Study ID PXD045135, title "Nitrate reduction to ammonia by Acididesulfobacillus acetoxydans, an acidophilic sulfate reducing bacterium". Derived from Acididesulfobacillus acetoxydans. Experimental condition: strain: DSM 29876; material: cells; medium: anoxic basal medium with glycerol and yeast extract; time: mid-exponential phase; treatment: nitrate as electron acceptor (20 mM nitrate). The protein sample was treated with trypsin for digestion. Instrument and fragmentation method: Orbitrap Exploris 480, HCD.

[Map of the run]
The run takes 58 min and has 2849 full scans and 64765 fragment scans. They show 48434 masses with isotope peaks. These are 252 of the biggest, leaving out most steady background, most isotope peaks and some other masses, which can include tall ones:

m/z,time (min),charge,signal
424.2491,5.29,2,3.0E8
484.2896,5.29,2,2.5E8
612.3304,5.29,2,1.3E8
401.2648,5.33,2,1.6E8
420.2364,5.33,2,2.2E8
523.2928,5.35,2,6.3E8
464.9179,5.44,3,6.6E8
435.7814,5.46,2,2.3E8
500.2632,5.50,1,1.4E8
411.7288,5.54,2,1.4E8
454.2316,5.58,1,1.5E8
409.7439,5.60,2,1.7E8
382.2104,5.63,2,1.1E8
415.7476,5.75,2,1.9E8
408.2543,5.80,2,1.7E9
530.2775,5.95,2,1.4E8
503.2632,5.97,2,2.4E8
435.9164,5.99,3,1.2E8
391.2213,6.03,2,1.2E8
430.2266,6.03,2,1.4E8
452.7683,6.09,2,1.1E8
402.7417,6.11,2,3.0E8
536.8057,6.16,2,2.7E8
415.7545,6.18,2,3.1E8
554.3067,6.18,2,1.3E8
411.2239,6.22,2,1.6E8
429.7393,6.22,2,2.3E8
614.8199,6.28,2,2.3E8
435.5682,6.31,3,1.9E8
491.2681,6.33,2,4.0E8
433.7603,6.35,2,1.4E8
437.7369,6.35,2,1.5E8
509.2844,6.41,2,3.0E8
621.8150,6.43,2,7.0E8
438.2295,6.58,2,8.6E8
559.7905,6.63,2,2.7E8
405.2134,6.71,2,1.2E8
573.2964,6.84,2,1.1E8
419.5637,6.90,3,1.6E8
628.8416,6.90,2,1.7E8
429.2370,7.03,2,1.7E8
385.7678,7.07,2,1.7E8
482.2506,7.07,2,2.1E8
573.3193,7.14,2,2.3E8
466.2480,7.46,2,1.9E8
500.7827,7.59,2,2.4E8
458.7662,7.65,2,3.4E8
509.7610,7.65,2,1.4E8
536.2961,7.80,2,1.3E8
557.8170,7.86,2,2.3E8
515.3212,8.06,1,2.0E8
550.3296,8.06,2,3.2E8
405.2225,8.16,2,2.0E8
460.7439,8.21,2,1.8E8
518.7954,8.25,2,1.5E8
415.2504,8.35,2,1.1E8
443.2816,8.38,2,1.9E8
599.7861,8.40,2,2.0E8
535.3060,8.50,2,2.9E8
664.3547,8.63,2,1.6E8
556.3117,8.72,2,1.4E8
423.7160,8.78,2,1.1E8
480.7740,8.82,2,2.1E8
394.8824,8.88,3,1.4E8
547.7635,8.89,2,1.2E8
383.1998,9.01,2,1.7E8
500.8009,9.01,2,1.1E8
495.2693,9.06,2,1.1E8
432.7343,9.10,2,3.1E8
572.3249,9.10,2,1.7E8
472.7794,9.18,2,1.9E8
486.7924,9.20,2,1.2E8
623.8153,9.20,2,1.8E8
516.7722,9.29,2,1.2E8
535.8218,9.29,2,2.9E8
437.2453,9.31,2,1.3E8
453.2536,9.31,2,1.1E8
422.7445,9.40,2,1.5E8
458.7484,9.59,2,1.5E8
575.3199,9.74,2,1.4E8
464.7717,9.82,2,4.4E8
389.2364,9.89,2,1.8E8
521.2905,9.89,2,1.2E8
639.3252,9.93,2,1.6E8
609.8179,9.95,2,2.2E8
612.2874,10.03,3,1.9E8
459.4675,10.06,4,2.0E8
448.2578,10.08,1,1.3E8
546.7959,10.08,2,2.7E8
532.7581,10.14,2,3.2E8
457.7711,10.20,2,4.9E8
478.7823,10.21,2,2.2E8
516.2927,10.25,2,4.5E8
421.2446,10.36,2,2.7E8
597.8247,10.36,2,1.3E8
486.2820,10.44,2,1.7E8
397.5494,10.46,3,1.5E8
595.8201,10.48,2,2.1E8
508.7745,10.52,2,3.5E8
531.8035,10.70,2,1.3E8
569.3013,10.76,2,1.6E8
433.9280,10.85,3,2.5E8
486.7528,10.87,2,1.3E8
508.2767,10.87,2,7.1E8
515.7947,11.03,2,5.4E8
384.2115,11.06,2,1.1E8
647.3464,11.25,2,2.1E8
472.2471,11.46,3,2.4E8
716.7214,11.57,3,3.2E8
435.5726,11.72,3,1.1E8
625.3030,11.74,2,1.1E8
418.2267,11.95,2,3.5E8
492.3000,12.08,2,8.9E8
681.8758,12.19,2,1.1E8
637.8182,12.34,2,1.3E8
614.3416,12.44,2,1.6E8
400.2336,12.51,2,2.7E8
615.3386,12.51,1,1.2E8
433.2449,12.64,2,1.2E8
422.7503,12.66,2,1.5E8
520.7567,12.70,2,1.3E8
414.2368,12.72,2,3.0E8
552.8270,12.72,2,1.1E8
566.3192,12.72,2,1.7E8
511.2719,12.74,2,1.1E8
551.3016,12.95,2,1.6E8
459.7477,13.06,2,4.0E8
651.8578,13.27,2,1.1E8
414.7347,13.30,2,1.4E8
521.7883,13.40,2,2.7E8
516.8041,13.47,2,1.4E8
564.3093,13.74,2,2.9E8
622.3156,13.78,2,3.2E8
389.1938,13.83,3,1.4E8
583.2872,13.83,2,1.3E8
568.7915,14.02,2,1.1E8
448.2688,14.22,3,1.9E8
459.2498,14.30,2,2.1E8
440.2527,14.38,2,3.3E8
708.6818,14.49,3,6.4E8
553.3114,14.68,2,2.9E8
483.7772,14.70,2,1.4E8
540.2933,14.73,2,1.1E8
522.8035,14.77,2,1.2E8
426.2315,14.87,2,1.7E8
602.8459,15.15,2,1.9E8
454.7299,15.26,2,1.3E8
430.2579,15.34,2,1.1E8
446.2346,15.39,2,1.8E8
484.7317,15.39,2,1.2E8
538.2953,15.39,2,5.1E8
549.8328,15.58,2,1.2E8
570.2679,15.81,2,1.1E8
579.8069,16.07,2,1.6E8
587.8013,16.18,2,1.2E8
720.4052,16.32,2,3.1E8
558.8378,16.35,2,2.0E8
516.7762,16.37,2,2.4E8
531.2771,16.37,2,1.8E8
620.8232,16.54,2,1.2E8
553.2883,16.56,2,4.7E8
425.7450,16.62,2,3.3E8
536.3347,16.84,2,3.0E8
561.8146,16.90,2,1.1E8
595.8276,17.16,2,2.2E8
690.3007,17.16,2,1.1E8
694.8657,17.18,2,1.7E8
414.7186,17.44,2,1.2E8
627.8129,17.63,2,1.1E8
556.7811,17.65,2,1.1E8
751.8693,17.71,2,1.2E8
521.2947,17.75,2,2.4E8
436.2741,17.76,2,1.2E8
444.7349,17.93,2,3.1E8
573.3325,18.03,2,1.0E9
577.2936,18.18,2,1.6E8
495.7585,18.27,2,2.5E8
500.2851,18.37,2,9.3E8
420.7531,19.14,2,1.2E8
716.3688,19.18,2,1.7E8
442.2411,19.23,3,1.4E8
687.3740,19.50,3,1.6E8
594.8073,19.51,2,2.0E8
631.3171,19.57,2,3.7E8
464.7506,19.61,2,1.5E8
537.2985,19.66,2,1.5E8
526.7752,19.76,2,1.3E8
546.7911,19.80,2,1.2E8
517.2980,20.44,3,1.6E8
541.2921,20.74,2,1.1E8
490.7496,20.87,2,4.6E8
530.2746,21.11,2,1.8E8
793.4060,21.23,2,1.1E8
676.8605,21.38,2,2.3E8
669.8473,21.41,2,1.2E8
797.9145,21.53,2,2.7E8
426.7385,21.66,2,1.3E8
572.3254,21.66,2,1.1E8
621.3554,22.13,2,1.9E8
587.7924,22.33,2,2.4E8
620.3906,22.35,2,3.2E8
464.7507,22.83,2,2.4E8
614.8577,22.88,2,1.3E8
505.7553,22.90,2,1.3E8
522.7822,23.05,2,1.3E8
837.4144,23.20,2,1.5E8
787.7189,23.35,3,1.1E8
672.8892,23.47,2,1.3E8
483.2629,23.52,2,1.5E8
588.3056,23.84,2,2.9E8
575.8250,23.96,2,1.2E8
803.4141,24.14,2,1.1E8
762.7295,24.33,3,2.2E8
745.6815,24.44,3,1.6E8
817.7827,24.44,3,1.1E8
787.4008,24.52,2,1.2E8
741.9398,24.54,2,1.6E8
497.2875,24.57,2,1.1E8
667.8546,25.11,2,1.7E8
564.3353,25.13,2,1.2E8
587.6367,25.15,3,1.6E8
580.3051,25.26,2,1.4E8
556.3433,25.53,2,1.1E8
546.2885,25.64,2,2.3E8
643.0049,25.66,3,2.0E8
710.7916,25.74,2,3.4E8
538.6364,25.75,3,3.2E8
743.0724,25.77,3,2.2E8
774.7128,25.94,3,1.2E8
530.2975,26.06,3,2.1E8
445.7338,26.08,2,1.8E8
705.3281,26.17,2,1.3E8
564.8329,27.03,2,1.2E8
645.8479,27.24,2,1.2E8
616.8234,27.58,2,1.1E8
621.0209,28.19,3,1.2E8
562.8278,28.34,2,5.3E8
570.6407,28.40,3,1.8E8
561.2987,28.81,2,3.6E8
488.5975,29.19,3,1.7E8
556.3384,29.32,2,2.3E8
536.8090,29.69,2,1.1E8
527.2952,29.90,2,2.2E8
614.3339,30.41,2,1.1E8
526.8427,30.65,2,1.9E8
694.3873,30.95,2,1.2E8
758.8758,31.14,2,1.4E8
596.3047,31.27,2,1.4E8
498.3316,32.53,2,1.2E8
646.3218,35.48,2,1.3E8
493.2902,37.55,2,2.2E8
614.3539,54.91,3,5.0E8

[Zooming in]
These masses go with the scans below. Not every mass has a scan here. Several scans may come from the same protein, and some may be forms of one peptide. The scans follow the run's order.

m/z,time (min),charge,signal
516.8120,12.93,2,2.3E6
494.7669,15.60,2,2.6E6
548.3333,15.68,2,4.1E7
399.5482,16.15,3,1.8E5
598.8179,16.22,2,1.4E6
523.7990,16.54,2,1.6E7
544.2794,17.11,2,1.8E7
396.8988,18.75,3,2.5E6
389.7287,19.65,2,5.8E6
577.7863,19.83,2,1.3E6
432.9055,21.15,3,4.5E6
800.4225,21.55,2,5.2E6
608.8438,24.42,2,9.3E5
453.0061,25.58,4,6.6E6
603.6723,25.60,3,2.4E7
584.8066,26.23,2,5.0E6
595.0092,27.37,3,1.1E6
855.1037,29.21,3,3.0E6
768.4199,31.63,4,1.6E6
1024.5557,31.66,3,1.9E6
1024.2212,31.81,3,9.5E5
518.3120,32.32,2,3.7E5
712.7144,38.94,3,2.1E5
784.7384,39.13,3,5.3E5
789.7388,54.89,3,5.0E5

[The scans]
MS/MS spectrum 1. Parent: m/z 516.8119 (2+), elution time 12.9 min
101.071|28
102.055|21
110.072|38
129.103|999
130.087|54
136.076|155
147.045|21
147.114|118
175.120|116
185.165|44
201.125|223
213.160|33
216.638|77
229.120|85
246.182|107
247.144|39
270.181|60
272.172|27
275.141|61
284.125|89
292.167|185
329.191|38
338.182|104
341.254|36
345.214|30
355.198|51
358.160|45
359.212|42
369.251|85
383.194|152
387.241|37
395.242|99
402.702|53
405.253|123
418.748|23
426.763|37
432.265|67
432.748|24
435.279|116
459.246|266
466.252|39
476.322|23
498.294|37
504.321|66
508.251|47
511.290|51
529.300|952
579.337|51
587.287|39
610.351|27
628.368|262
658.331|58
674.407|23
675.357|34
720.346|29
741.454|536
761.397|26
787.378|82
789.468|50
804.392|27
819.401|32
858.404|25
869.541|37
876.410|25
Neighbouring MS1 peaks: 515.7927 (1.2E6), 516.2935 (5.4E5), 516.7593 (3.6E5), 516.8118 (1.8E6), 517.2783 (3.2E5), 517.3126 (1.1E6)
Assignments: 147.114 y(1) +K, 246.182 y(2) +V, 529.300 y(5) +PGE, 628.368 y(6) +V, 741.454 y(7) +L, 435.279 y(8)^2 +K, 292.167 b(2) +YK, 405.253 b(3) +L, 504.321 b(4) +V, 129.103 y(1)-18, 130.087 y(1)-17, 511.290 y(5)-18, 426.763 y(8)-17^2, 275.141 b(2)-17, 387.241 b(3)-18, 476.322 a(4), 185.165 int(LV-28), 201.125 int(EV-28), 213.160 int(LV), 229.120 int(EV), 284.125 int(PGE), 341.254 int(KLV), 383.194 int(VPGE), 102.055 Imm-E, 136.076 Imm-Y
Top hit: YKLVPGEVK
Probability: 99%
Other possibilities: -
Source protein: Acetyl-CoA carboxylase (DEACI_2500, A0A8S0WGS3)

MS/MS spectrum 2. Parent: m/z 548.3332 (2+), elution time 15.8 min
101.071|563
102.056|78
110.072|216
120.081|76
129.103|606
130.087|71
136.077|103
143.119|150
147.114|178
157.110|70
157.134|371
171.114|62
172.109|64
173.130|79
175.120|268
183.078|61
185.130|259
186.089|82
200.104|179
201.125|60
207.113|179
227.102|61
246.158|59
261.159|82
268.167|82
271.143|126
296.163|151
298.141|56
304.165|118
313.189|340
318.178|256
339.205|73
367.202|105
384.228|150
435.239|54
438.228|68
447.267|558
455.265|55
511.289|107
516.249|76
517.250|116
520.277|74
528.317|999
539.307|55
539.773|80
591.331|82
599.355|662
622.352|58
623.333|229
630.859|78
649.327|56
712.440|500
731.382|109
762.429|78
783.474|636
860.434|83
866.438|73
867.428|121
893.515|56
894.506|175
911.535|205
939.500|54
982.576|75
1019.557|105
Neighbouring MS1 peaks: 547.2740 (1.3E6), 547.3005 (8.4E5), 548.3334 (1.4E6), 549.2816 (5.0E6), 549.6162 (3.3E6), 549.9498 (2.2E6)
Assignments: 147.114 y(1) +K, 261.159 y(2) +N, 318.178 y(3) +G, 528.317 y(5) +PI, 599.355 y(6) +A, 712.440 y(7) +L, 783.474 y(8) +A, 911.535 y(9) +Q, 982.576 y(10) +A, 185.130 b(2) +LA, 313.189 b(3) +Q, 384.228 b(4) +A, 129.103 y(1)-18, 130.087 y(1)-17, 511.289 y(5)-17, 894.506 y(9)-17, 296.163 b(3)-17, 367.202 b(4)-17, 157.134 a(2), 143.119 int(IG-28), 171.114 int(IG), 172.109 int(AQ-28), 200.104 int(AQ), 268.167 int(PIG), 271.143 int(AQA), 339.205 int(APIG), 101.071 Imm-Q
Top hit: LAQALAPIGNK
Probability: 99%
Other possibilities: -
Source protein: Formiminotransferase-cyclodeaminase protein (DEACI_2511, A0A8S0WZR2)

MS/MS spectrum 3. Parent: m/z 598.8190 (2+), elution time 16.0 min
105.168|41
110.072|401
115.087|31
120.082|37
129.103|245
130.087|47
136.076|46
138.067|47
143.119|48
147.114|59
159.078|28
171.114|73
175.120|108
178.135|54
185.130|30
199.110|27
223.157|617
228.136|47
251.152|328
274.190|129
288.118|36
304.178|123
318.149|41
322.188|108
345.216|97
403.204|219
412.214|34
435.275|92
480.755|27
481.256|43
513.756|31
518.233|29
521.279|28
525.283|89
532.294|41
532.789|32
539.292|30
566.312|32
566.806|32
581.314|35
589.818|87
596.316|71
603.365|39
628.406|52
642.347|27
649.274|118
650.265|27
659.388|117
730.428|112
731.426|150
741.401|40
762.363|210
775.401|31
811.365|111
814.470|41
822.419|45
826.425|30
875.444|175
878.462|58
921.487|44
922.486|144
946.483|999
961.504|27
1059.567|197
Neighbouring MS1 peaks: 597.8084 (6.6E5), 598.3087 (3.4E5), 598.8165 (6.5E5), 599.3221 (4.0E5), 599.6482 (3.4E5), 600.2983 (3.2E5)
Assignments: 175.120 y(1) +R, 403.204 y(4) +GNG, 518.233 y(5) +D, 649.274 y(6) +M, 762.363 y(7) +I, 875.444 y(8) +I, 946.483 y(9) +A, 1059.567 y(10) +I, 251.152 b(2) +HI, 322.188 b(3) +A, 435.275 b(4) +I, 521.279 y(10)-18^2, 304.178 b(3)-18, 223.157 a(2), 589.818 precursor-18^2, 185.130 int(IA), 110.072 Imm-H
Top hit: HIAIIMDGNGR
Probability: 99%
Other possibilities: -
Source protein: Isoprenyl transferase (DEACI_1765, A0A8S0X6I5)

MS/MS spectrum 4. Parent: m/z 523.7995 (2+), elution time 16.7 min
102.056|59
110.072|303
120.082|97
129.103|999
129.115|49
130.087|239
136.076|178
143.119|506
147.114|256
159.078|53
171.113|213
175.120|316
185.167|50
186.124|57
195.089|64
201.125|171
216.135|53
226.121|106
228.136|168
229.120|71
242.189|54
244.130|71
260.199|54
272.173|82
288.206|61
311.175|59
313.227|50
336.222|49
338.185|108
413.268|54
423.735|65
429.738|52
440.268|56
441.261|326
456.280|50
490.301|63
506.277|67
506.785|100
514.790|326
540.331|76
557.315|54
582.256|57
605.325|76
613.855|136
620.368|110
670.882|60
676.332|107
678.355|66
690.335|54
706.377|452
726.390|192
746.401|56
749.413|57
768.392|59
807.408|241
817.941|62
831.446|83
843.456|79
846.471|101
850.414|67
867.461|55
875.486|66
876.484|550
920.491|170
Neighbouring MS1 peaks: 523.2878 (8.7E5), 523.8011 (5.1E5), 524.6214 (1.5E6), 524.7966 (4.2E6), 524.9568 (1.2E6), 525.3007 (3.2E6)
Assignments: 175.120 y(1) +R, 288.206 y(2) +L, 490.301 y(4) +TT, 605.325 y(5) +D, 706.377 y(6) +T, 876.484 y(8) +GI, 171.113 b(2) +AV, 228.136 b(3) +G, 429.738 y(8)-18^2, 143.119 a(2), 514.790 precursor-18^2, 129.115 Imm-R
Top hit: AVGITDTTLR
Probability: 99%
Other possibilities: -
Source protein: Acetyl-CoA carboxylase (DEACI_2500, A0A8S0WGS3)
Probable second peptide in the scan: RGNIVADPETLATSK (3+, m/z 524.62): 147.114 y(1), 441.261 b(4), 540.331 b(5), 620.368 y(6), 726.390 b(7), 749.413 y(7)

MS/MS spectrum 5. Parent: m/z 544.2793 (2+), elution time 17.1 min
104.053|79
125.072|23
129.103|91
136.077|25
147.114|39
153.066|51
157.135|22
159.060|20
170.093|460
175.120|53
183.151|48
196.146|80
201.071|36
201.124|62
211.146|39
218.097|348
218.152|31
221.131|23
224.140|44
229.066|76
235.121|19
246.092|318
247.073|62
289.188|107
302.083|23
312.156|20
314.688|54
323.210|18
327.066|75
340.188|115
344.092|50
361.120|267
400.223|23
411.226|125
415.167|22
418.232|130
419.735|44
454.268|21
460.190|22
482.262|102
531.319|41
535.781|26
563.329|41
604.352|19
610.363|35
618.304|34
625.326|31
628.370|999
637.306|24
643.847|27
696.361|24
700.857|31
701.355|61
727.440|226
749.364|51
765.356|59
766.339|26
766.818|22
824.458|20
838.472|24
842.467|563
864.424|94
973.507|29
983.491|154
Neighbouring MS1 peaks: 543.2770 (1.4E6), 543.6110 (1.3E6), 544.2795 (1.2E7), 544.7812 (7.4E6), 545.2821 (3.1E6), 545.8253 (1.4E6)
Assignments: 147.114 y(1) +K, 218.152 y(2) +A, 289.188 y(3) +A, 418.232 y(4) +E, 531.319 y(5) +I, 628.370 y(6) +P, 314.688 y(6)^2, 727.440 y(7) +V, 842.467 y(8) +D, 973.507 y(9) +M, 246.092 b(2) +NM, 361.120 b(3) +D, 460.190 b(4) +V, 129.103 y(1)-18, 201.124 y(2)-17, 400.223 y(4)-18, 610.363 y(6)-18, 824.458 y(8)-18, 229.066 b(2)-17, 344.092 b(3)-17, 218.097 a(2), 183.151 int(PI-28), 211.146 int(PI), 312.156 int(DVP), 340.188 int(PIE), 411.226 int(PIEA), 482.262 int(PIEAA), 104.053 Imm-M
Top hit: NMDVPIEAAK
Probability: 99%
Other possibilities: -
Source protein: Acetyl-CoA carboxylase (DEACI_2500, A0A8S0WGS3)

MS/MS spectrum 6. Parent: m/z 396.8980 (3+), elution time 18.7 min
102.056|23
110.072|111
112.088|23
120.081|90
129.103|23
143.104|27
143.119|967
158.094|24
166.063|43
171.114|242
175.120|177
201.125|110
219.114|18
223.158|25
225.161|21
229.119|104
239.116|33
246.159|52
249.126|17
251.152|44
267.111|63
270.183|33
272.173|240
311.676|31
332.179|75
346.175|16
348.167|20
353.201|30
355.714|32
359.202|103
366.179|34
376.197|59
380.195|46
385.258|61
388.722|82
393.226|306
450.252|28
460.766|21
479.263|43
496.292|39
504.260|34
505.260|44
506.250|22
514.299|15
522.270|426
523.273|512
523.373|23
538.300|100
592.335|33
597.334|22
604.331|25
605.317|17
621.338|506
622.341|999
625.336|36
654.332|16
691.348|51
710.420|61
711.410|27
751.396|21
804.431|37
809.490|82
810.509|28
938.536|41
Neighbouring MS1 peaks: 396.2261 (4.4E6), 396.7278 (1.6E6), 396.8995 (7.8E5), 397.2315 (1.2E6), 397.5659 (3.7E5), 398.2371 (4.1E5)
Assignments: 175.120 y(1) +R, 272.173 y(2) +P, 385.258 y(3) +I, 514.299 y(4) +E, 597.334 y(5) +T[Dehydrated], 710.420 y(6) +L, 355.714 y(6)^2, 809.490 y(7) +V, 938.536 y(8) +E, 538.300 y(9)^2 +H, 359.202 y(9)^3, 251.152 b(2) +IH, 380.195 b(3) +E, 479.263 b(4) +V, 804.431 b(7) +LT[Dehydrated]E, 158.094 y(1)-17, 496.292 y(4)-18, 460.766 y(8)-18^2, 450.252 b(8)-18^2, 223.158 a(2), 102.056 Imm-E, 110.072 Imm-H, 112.088 Imm-R-17
Top hit: IHEVLT[Dehydrated]EIPR
Probability: 85%
Other possibilities: another sequence or form, 15%
Source protein: Acetyl-CoA carboxylase (DEACI_2500, A0A8S0WGS3)

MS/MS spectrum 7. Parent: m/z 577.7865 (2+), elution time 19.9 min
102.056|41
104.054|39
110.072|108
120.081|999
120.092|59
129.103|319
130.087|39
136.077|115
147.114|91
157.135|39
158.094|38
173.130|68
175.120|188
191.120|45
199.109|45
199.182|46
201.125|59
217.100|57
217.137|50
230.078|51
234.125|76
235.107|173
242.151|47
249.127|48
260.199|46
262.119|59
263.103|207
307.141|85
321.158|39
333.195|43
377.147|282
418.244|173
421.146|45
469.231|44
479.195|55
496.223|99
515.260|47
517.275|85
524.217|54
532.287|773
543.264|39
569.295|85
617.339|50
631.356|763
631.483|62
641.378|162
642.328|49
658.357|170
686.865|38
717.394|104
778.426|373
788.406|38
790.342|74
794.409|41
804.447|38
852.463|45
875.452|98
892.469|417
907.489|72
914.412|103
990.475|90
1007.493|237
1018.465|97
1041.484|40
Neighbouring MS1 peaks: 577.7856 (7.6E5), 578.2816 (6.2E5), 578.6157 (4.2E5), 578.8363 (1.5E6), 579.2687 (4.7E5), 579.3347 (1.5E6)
Assignments: 175.120 y(1) +R, 418.244 y(4) +GSV, 532.287 y(5) +N, 631.356 y(6) +V, 778.426 y(7) +F, 892.469 y(8) +N, 1007.493 y(9) +D, 263.103 b(2) +FD, 377.147 b(3) +N, 524.217 b(4) +F, 158.094 y(1)-17, 515.260 y(5)-17, 990.475 y(9)-17, 235.107 a(2), 496.223 a(4), 230.078 int(DN), 234.125 int(NF-28), 262.119 int(NF), 120.081 Imm-F
Top hit: FDNFVNGSVR
Probability: 99%
Other possibilities: -
Source protein: Membrane-fusion protein (DEACI_0175, A0A8S0WQV0)

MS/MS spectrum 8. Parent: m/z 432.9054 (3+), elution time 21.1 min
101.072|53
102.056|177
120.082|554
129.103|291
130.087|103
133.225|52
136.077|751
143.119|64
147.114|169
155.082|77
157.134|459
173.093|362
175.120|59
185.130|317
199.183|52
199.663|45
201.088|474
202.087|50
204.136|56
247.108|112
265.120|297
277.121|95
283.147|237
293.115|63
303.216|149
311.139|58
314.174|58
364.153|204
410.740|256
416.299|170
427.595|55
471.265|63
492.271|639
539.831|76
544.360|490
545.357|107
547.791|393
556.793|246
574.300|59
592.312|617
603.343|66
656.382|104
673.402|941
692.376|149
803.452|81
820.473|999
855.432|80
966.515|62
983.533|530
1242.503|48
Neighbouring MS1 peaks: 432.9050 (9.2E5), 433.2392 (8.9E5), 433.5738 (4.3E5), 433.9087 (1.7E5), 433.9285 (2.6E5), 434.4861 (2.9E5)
Assignments: 147.114 y(1) +K, 303.216 y(2) +R, 416.299 y(3) +L, 544.360 y(4) +Q, 673.402 y(5) +E, 820.473 y(6) +F, 410.740 y(6)^2, 983.533 y(7) +Y, 492.271 y(7)^2, 556.793 y(8)^2 +E, 592.312 y(9)^2 +A, 185.130 b(2) +IA, 314.174 b(3) +E, 129.103 y(1)-18, 130.087 y(1)-17, 656.382 y(5)-17, 803.452 y(6)-17, 966.515 y(7)-17, 547.791 y(8)-18^2, 157.134 a(2), 173.093 int(AE-28), 201.088 int(AE), 265.120 int(EY-28), 277.121 int(FE), 283.147 int(YF-28), 293.115 int(EY), 311.139 int(YF), 364.153 int(AEY), 101.072 Imm-Q, 102.056 Imm-E, 120.082 Imm-F, 136.077 Imm-Y
Top hit: IAEYFEQLRK
Probability: 99%
Other possibilities: -
Source protein: Acetyl-CoA carboxylase (DEACI_2500, A0A8S0WGS3)

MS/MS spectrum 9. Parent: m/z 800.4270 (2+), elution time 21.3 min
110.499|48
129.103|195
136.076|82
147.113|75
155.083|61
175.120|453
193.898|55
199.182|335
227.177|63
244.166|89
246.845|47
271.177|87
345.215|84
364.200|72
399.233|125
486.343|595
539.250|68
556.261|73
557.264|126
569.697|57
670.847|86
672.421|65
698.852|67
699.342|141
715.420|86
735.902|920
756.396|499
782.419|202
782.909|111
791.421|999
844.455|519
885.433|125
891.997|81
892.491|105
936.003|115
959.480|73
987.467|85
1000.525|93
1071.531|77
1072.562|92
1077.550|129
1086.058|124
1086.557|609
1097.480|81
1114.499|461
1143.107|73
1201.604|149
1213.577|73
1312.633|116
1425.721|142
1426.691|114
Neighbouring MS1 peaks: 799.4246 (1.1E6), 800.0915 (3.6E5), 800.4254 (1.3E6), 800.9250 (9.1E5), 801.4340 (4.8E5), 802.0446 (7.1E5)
Assignments: 175.120 y(1) +R, 486.343 y(4) +VVI, 715.420 y(6) +ND, 844.455 y(7) +E, 959.480 y(8) +D, 1072.562 y(9) +L, 1201.604 y(10) +E, 735.902 y(12)^2 +LR, 399.233 b(3) +ELR, 756.396 b(6) +ELD, 885.433 b(7) +E, 1114.499 b(9) +ND, 1213.577 b(10) +V, 1312.633 b(11) +V, 1425.721 b(12) +I, 271.177 y(2)-17, 670.847 y(11)-17^2, 1097.480 b(9)-17, 791.421 precursor-18^2
Top hit: ELRELDENDVVIR
Probability: 99%
Other possibilities: -
Source protein: Isoprenyl transferase (DEACI_1765, A0A8S0X6I5)

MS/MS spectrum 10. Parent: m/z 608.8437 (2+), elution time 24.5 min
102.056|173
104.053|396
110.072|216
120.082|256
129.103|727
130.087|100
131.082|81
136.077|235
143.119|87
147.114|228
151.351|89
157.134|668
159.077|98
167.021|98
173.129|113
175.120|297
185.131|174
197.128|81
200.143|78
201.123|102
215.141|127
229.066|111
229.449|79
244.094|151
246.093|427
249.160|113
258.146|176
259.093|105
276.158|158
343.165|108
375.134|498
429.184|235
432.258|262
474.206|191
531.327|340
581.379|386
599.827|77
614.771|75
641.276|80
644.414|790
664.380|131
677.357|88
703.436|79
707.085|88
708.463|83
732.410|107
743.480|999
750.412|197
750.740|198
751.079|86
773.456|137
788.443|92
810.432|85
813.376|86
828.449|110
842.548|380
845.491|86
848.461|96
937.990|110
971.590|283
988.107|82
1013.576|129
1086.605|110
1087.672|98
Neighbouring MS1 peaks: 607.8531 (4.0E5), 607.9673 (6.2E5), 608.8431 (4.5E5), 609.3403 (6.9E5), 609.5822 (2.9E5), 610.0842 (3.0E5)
Assignments: 175.120 y(1) +R, 432.258 y(4) +SAV, 531.327 y(5) +V, 644.414 y(6) +I, 743.480 y(7) +V, 842.548 y(8) +V, 971.590 y(9) +E, 246.093 b(2) +MN, 375.134 b(3) +E, 474.206 b(4) +V, 229.066 b(2)-17, 258.146 int(VSA), 343.165 int(NEV), 102.056 Imm-E, 104.053 Imm-M
Top hit: MNEVVIVSAVR
Probability: 99%
Other possibilities: -
Source protein: Acetyl-CoA acetyltransferase (DEACI_1120, A0A8S0XVR6)

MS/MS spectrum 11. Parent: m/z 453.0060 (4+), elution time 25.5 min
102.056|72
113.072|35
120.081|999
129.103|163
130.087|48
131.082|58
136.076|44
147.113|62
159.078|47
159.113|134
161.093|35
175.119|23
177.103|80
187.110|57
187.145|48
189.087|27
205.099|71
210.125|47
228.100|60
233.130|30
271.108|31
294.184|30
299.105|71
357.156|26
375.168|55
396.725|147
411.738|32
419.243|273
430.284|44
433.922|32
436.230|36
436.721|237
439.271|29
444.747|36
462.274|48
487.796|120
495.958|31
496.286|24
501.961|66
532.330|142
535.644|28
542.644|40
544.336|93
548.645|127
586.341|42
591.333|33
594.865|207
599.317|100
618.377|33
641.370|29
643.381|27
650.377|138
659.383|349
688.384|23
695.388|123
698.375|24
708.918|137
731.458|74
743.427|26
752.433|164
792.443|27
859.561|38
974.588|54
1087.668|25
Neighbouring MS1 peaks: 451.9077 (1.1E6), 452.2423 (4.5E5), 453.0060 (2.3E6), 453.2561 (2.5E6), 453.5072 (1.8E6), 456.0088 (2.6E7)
Assignments: 147.113 y(1) +K, 294.184 y(2) +F, 462.274 y(4) +PA, 618.377 y(5) +R, 731.458 y(6) +L, 859.561 y(7) +K, 430.284 y(7)^2, 974.588 y(8) +D, 487.796 y(8)^2, 1087.668 y(9) +L, 544.336 y(9)^2, 594.865 y(10)^2 +T, 659.383 y(11)^2 +E, 708.918 y(12)^2 +V, 752.433 y(13)^2 +S, 501.961 y(13)^3, 535.644 y(14)^3 +T, 205.099 b(2) +FG, 129.103 y(1)-18, 130.087 y(1)-17, 586.341 y(10)-17^2, 650.377 y(11)-18^2, 743.427 y(13)-18^2, 375.168 b(4)-18, 177.103 a(2), 131.082 int(GT-28), 159.078 int(GT), 159.113 int(SV-28), 161.093 int(TS-28), 187.110 int(SV), 189.087 int(TS), 102.056 Imm-E, 120.081 Imm-F
Top hit: FGTSVETLDKLRPAFK
Probability: 99%
Other possibilities: -
Source protein: Acetyl-CoA acetyltransferase (DEACI_1120, A0A8S0XVR6)

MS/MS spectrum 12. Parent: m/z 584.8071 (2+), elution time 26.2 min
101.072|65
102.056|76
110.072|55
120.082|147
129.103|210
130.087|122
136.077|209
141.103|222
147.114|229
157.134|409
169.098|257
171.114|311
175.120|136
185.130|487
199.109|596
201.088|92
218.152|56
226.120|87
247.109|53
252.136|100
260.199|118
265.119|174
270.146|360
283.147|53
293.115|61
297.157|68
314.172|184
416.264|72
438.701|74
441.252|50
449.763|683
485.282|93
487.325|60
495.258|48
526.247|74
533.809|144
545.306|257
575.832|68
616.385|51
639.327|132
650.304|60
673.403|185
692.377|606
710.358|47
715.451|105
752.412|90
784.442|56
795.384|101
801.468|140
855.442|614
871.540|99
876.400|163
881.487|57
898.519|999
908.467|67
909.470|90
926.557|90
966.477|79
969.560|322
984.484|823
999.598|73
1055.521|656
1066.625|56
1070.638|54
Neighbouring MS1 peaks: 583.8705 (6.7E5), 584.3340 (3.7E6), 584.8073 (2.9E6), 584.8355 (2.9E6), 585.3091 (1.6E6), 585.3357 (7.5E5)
Relative to scan 8, the neutral mass is about 128.09 Da lighter. Shared peaks include that scan's b(2) and b(3). Moved by the same mass: scan 8's y(2) to 175.120 (y(1) here), y(4) to 416.264 (y(3) here), y(5) to 545.306 (y(4) here), y(6) to 692.377 (y(5) here), y(7) to 855.442 (y(6) here).
Assignments: 175.120 y(1) +R, 416.264 y(3) +QL, 545.306 y(4) +E, 692.377 y(5) +F, 855.442 y(6) +Y, 984.484 y(7) +E, 1055.521 y(8) +A, 185.130 b(2) +IA, 314.172 b(3) +E, 966.477 y(7)-18, 157.134 a(2), 101.072 Imm-Q, 102.056 Imm-E, 120.082 Imm-F, 136.077 Imm-Y
Top hit: IAEYFEQLR
Probability: 99%
Other possibilities: -
Source protein: Acetyl-CoA carboxylase (DEACI_2500, A0A8S0WGS3)
Probable second peptide in the scan: TPAPQWNLIK (2+, m/z 584.33): 147.114 y(1), 199.109 b(2), 260.199 y(2), 270.146 b(3), 487.325 y(4), 495.258 b(5), 673.403 y(5), 795.384 b(7), 801.468 y(6), 898.519 y(7), 908.467 b(8), 969.560 y(8)

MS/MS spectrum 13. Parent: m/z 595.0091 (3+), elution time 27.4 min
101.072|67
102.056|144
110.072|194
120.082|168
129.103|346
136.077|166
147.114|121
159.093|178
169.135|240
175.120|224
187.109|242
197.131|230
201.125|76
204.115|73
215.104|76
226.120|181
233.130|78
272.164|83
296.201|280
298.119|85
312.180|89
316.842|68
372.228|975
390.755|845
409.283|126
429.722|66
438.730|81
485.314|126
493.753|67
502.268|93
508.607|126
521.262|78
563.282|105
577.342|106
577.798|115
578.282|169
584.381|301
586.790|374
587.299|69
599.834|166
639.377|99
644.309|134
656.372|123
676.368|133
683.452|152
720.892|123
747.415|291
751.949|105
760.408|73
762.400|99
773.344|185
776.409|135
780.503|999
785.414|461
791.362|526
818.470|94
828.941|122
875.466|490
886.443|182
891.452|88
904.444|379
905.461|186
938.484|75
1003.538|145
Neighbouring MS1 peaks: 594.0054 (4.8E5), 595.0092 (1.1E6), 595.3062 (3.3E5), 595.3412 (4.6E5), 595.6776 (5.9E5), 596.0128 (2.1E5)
Assignments: 147.114 y(1) +K, 372.228 y(3) +PQ, 485.314 y(4) +I, 584.381 y(5) +V, 683.452 y(6) +V, 780.503 y(7) +P, 390.755 y(7)^2, 791.362 b(7), 904.444 b(8) +I, 502.268 b(9)^2 +V, 129.103 y(1)-18, 644.309 b(6)-18, 773.344 b(7)-18, 886.443 b(8)-18, 493.753 b(9)-17^2, 102.056 a(1), 169.135 int(VP-28), 197.131 int(VP), 226.120 int(PQ), 296.201 int(VPV), 409.283 int(IVPV), 101.072 Imm-Q, 120.082 Imm-F
Top hit: EGKFAEEIVPVVIPQK
Probability: 99%
Other possibilities: -
Source protein: Acetyl-CoA acetyltransferase (DEACI_1120, A0A8S0XVR6)

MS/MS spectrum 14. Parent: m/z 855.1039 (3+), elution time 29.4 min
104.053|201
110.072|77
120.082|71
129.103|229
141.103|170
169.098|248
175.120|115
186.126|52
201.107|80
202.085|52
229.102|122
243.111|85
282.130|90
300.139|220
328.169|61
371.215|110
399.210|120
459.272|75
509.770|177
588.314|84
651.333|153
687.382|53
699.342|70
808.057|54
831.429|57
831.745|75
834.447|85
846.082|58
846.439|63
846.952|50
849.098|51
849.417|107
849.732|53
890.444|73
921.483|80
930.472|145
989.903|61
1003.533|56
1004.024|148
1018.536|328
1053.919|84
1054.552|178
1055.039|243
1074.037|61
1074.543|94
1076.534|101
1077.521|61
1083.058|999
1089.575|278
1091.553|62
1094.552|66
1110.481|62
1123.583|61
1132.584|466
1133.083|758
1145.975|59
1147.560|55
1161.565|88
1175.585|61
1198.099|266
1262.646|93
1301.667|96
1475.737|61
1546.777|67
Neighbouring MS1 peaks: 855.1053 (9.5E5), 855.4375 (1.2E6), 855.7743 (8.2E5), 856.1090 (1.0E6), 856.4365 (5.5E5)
Assignments: 175.120 y(1) +R, 459.272 y(4) +VGQ, 588.314 y(5) +E, 687.382 y(6) +V, 834.447 y(7) +F, 921.483 y(8) +S, 1018.536 y(9) +P, 509.770 y(9)^2, 1089.575 y(10) +A, 1301.667 y(12) +PD, 651.333 y(12)^2, 930.472 y(17)^2, 1004.024 y(18)^2 +F, 1054.552 y(19)^2 +T, 1083.058 y(20)^2 +G, 1132.584 y(21)^2 +V, 1198.099 y(22)^2 +M, 831.429 y(23)^3 +P, 169.098 b(2) +AP, 300.139 b(3) +M, 399.210 b(4) +V, 1094.552 b(10), 1262.646 b(12) +PA, 1074.037 y(20)-18^2, 1074.543 y(20)-17^2, 1123.583 y(21)-18^2, 282.130 b(3)-18, 1076.534 b(10)-18, 1077.521 b(10)-17, 141.103 a(2), 371.215 a(4), 849.098 precursor-18^3, 849.417 precursor-17^3, 201.107 int(PM-28), 229.102 int(PM), 328.169 int(PMV), 104.053 Imm-M, 120.082 Imm-F, 1133.083 y(21)^2 isotope
Top hit: APMVGTFYRAPAPDAPSFVEVGQR
Probability: 99%
Other possibilities: -
Source protein: Acetyl-CoA carboxylase (DEACI_2500, A0A8S0WGS3)

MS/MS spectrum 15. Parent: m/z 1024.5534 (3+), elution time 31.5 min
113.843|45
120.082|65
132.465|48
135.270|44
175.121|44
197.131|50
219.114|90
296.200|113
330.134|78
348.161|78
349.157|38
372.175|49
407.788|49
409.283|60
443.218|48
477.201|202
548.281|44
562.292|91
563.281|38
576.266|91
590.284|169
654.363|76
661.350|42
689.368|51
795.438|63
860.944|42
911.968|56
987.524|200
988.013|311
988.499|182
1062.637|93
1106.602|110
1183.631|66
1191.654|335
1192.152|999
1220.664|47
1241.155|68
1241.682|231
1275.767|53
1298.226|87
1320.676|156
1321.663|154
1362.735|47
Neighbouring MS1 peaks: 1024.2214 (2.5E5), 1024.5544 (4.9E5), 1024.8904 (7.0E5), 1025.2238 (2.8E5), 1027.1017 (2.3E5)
Assignments: 175.121 y(1) +R, 548.281 y(4) +EFP, 1320.676 y(11), 988.013 y(17)^2, 1192.152 y(21)^2, 1241.682 y(22)^2 +V, 1298.226 y(23)^2 +I, 1362.735 y(24)^2 +E, 219.114 b(2) +FA, 348.161 b(3) +E, 477.201 b(4) +E, 590.284 b(5) +I, 689.368 b(6) +V, 1183.631 y(21)-17^2, 562.292 a(5), 197.131 int(VP), 296.200 int(VPV), 330.134 int(AEE), 409.283 int(IVPV), 443.218 int(AEEI), 120.082 Imm-F
Top hit: FAEEIVPVVIPQ[Deamidated]KKGDPVVFSQDEFPR
Probability: 40%
Other possibilities: FAEEIVPVVIPQKKGDPVVFSQ[Deamidated]DEFPR, 35%; another sequence or form, 25%
Source protein: Acetyl-CoA acetyltransferase (DEACI_1120, A0A8S0XVR6), if the peptide is right

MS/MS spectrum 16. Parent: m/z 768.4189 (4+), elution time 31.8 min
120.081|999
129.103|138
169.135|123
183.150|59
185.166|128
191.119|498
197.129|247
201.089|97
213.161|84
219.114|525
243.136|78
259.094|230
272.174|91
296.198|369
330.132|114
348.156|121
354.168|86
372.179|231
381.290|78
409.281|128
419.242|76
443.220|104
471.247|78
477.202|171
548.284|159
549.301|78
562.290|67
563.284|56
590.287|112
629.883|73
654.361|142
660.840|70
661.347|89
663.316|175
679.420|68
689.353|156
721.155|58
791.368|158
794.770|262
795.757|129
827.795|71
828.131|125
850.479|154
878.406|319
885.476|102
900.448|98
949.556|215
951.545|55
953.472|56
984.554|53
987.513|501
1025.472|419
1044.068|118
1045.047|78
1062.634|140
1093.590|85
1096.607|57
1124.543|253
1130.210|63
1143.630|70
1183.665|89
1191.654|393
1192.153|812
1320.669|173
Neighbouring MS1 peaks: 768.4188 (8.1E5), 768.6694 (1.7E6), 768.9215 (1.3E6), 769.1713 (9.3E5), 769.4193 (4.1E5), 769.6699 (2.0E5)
Assignments: 272.174 y(2) +PR, 419.242 y(3) +F, 548.284 y(4) +E, 663.316 y(5) +D, 791.368 y(6) +Q, 878.406 y(7) +S, 1025.472 y(8) +F, 1124.543 y(9) +V, 1320.669 y(11) +PV, 660.840 y(11)^2, 987.513 y(17)^2, 1044.068 y(18)^2 +I, 1093.590 y(19)^2 +V, 1191.654 y(21)^2 +PV, 794.770 y(21)^3, 827.795 y(22)^3 +V, 219.114 b(2) +FA, 348.156 b(3) +E, 477.202 b(4) +E, 590.287 b(5) +I, 689.353 b(6) +V, 885.476 b(8) +PV, 984.554 b(9) +V, 191.119 a(2), 562.290 a(5), 169.135 int(VP-28), 185.166 int(IV-28), 197.129 int(VP), 201.089 int(AE), 213.161 int(IV), 243.136 int(EI), 259.094 int(EE), 296.198 int(VPV), 330.132 int(AEE), 354.168 int(EEI-18), 372.179 int(EEI), 409.281 int(IVPV), 471.247 int(EEIV), 654.361 int(PQKKGD), 120.081 Imm-F, 661.347 y(11)^2 isotope, 828.131 y(22)^3 isotope, 1192.153 y(21)^2 isotope
Top hit: FAEEIVPVVIPQKKGDPVVFSQDEFPR
Probability: 99%
Other possibilities: -
Source protein: Acetyl-CoA acetyltransferase (DEACI_1120, A0A8S0XVR6)

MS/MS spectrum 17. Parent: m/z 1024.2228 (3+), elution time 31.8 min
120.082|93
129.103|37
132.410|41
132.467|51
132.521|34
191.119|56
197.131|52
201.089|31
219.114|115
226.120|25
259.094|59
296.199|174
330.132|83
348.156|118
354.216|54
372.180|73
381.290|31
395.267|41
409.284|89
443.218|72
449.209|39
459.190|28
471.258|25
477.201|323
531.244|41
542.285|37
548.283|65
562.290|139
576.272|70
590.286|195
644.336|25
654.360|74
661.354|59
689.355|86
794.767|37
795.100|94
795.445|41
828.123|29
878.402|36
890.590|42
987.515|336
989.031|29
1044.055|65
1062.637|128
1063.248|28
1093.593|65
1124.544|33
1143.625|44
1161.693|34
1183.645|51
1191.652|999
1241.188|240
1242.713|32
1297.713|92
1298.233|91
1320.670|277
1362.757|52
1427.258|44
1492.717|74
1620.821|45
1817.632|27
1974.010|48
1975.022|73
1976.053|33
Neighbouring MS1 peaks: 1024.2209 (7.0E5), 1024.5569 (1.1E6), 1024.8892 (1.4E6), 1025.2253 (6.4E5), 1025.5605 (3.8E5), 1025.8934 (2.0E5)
Same neutral mass as scan 16, in a different charge state and at about the same time. The peaks in common include scan 16's y(4), y(7), y(9), y(11), y(17)^2, y(18)^2, y(19)^2 and y(21)^2.
Assignments: 548.283 y(4), 878.402 y(7) +SQD, 1124.544 y(9) +VF, 1320.670 y(11) +PV, 1492.717 y(13) +GD, 1620.821 y(14) +K, 1974.010 y(17) +PQK, 987.515 y(17)^2, 1044.055 y(18)^2 +I, 1093.593 y(19)^2 +V, 1191.652 y(21)^2 +PV, 1241.188 y(22)^2 +V, 219.114 b(2) +FA, 348.156 b(3) +E, 477.201 b(4) +E, 590.286 b(5) +I, 689.355 b(6) +V, 459.190 b(4)-18, 191.119 a(2), 449.209 a(4), 562.290 a(5), 197.131 int(VP), 201.089 int(AE), 226.120 int(PQ), 259.094 int(EE), 296.199 int(VPV), 330.132 int(AEE), 354.216 int(PQK), 372.180 int(EEI), 395.267 int(VPVV), 409.284 int(IVPV), 443.218 int(AEEI), 654.360 int(PQKKGD), 120.082 Imm-F, 1975.022 y(17) isotope
Top hit: FAEEIVPVVIPQKKGDPVVFSQDEFPR
Probability: 99%
Other possibilities: -
Source protein: Acetyl-CoA acetyltransferase (DEACI_1120, A0A8S0XVR6)

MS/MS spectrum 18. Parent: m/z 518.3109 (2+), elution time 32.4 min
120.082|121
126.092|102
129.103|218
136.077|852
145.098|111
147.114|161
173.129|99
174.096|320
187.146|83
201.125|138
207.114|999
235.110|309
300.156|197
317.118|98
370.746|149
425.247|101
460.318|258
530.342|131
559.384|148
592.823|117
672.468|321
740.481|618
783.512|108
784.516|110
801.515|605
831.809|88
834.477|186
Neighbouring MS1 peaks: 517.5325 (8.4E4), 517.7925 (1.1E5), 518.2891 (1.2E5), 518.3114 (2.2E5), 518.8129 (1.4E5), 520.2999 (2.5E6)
Assignments: 147.114 y(1) +K, 460.318 y(4) +SLL, 559.384 y(5) +V, 672.468 y(6) +L, 801.515 y(7) +E, 235.110 b(2) +AY, 129.103 y(1)-18, 783.512 y(7)-18, 207.114 a(2), 173.129 int(SL-28), 201.125 int(SL), 136.077 Imm-Y, 784.516 y(7)-18 isotope
Top hit: AYELVSLLK
Probability: 99%
Other possibilities: -
Source protein: Acetyl-CoA carboxylase (DEACI_2500, A0A8S0WGS3)

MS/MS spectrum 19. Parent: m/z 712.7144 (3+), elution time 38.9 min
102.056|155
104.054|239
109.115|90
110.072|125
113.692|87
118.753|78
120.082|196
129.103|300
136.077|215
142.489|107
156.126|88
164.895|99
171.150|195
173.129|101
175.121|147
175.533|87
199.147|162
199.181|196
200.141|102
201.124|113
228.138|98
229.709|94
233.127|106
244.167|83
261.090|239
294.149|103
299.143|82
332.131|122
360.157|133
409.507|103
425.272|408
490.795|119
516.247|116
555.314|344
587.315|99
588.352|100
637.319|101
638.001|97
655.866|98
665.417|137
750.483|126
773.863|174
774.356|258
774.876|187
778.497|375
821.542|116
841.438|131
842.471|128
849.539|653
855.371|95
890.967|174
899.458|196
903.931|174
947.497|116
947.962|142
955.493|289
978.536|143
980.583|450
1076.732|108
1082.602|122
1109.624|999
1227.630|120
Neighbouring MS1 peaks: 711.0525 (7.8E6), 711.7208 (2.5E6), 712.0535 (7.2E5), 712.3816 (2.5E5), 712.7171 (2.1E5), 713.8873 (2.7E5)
Assignments: no assignments
Top hit: no reliable match

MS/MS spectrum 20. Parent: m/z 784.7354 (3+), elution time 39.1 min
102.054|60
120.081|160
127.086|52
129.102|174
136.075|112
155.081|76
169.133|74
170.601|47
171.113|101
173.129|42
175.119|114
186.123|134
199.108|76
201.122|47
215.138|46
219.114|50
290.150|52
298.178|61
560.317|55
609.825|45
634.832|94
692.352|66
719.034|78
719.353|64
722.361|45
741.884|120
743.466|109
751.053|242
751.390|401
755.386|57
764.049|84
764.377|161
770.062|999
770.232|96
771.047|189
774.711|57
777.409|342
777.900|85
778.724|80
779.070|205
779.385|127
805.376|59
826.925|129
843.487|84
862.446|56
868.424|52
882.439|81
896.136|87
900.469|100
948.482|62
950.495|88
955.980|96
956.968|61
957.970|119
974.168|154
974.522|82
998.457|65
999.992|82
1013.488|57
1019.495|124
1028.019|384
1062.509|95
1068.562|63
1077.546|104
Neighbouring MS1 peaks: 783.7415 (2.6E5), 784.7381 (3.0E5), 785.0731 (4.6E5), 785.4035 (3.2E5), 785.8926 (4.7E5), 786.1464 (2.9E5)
Assignments: no assignments
Top hit: unassigned

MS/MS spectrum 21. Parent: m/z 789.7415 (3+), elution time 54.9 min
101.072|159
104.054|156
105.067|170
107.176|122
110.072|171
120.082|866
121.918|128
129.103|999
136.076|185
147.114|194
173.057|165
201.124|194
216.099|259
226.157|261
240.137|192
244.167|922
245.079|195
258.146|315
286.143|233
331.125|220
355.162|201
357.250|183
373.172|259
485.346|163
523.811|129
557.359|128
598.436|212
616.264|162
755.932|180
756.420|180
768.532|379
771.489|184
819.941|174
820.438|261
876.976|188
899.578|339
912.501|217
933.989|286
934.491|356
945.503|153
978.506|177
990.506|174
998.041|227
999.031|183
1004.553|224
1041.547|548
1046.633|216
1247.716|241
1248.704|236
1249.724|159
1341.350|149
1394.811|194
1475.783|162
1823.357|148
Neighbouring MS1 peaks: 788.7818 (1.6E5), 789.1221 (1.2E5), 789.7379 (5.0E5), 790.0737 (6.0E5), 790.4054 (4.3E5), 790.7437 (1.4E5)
Assignments: 147.114 y(1) +K, 244.167 y(2) +P, 357.250 y(3) +L, 485.346 y(4) +K, 598.436 y(5) +L, 768.532 y(7) +AV, 899.578 y(8) +M, 1046.633 y(9) +F, 1247.716 y(11) +SN, 1394.811 y(12) +F, 819.941 y(14)^2 +DE, 933.989 y(16)^2 +DI, 1041.547 y(18)^2 +SQ, 173.057 b(2) +N[Deamidated]G, 286.143 b(3) +L, 373.172 b(4) +S, 616.264 b(6) +QD, 129.103 y(1)-18, 226.157 y(2)-18, 355.162 b(4)-18, 258.146 a(3), 201.124 int(LS), 216.099 int(SQ), 245.079 int(DE), 331.125 int(SQD), 101.072 Imm-Q, 104.054 Imm-M, 120.082 Imm-F, 820.438 y(14)^2 isotope, 934.491 y(16)^2 isotope
Top hit: N[Deamidated]GLSQDIDEFSNFMAVLKLPK
Probability: 98%
Other possibilities: -
Source protein: Formiminotransferase-cyclodeaminase protein (DEACI_2511, A0A8S0WZR2)

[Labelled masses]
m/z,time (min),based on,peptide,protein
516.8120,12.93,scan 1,YKLVPGEVK,Acetyl-CoA carboxylase (A0A8S0WGS3)
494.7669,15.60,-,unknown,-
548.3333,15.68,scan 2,LAQALAPIGNK,Formiminotransferase-cyclodeaminase protein (A0A8S0WZR2)
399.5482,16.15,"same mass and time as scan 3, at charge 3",HIAIIMDGNGR,Isoprenyl transferase (A0A8S0X6I5)
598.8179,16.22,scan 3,HIAIIMDGNGR,Isoprenyl transferase (A0A8S0X6I5)
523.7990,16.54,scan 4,AVGITDTTLR,Acetyl-CoA carboxylase (A0A8S0WGS3)
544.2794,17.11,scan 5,NMDVPIEAAK,Acetyl-CoA carboxylase (A0A8S0WGS3)
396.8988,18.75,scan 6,IHEVLT[Dehydrated]EIPR,Acetyl-CoA carboxylase (A0A8S0WGS3)
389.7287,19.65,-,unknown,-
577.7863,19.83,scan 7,FDNFVNGSVR,Membrane-fusion protein (A0A8S0WQV0)
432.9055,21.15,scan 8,IAEYFEQLRK,Acetyl-CoA carboxylase (A0A8S0WGS3)
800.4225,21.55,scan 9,ELRELDENDVVIR,Isoprenyl transferase (A0A8S0X6I5)
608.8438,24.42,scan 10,MNEVVIVSAVR,Acetyl-CoA acetyltransferase (A0A8S0XVR6)
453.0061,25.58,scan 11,FGTSVETLDKLRPAFK,Acetyl-CoA acetyltransferase (A0A8S0XVR6)
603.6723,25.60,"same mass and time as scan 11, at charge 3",FGTSVETLDKLRPAFK,Acetyl-CoA acetyltransferase (A0A8S0XVR6)
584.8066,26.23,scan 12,IAEYFEQLR,Acetyl-CoA carboxylase (A0A8S0WGS3)
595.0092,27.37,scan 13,EGKFAEEIVPVVIPQK,Acetyl-CoA acetyltransferase (A0A8S0XVR6)
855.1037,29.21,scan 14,APMVGTFYRAPAPDAPSFVEVGQR,Acetyl-CoA carboxylase (A0A8S0WGS3)
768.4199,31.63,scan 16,FAEEIVPVVIPQKKGDPVVFSQDEFPR,Acetyl-CoA acetyltransferase (A0A8S0XVR6)
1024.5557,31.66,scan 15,FAEEIVPVVIPQ[Deamidated]KKGDPVVFSQDEFPR (only a guess),"Acetyl-CoA acetyltransferase (A0A8S0XVR6), if the peptide is right"
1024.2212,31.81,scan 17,FAEEIVPVVIPQKKGDPVVFSQDEFPR,Acetyl-CoA acetyltransferase (A0A8S0XVR6)
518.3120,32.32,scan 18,AYELVSLLK,Acetyl-CoA carboxylase (A0A8S0WGS3)
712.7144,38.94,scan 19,unknown,-
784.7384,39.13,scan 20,unknown,-
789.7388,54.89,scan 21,N[Deamidated]GLSQDIDEFSNFMAVLKLPK,Formiminotransferase-cyclodeaminase protein (A0A8S0WZR2)

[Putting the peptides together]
- Scans 1, 4, 5, 6, 8, 12, 14 and 18: 8 peptides of Acetyl-CoA carboxylase (DEACI_2500, A0A8S0WGS3). These scans cover residues 3-12, 124-133, 185-193, 266-275, 317-326, 358-366 and 556-579 of its 628 residues.
- Scans 2 and 21: 2 peptides of Formiminotransferase-cyclodeaminase protein (DEACI_2511, A0A8S0WZR2). These scans cover residues 78-98 and 135-145 of its 211 residues.
- Scans 3 and 9: 2 peptides of Isoprenyl transferase (DEACI_1765, A0A8S0X6I5). These scans cover residues 25-35 and 101-113 of its 254 residues.
- Scans 10, 11, 13, 16 and 17: 4 peptides of Acetyl-CoA acetyltransferase (DEACI_1120, A0A8S0XVR6). These scans cover residues 1-11 and 192-237 of its 392 residues. Scan 15 may belong here too.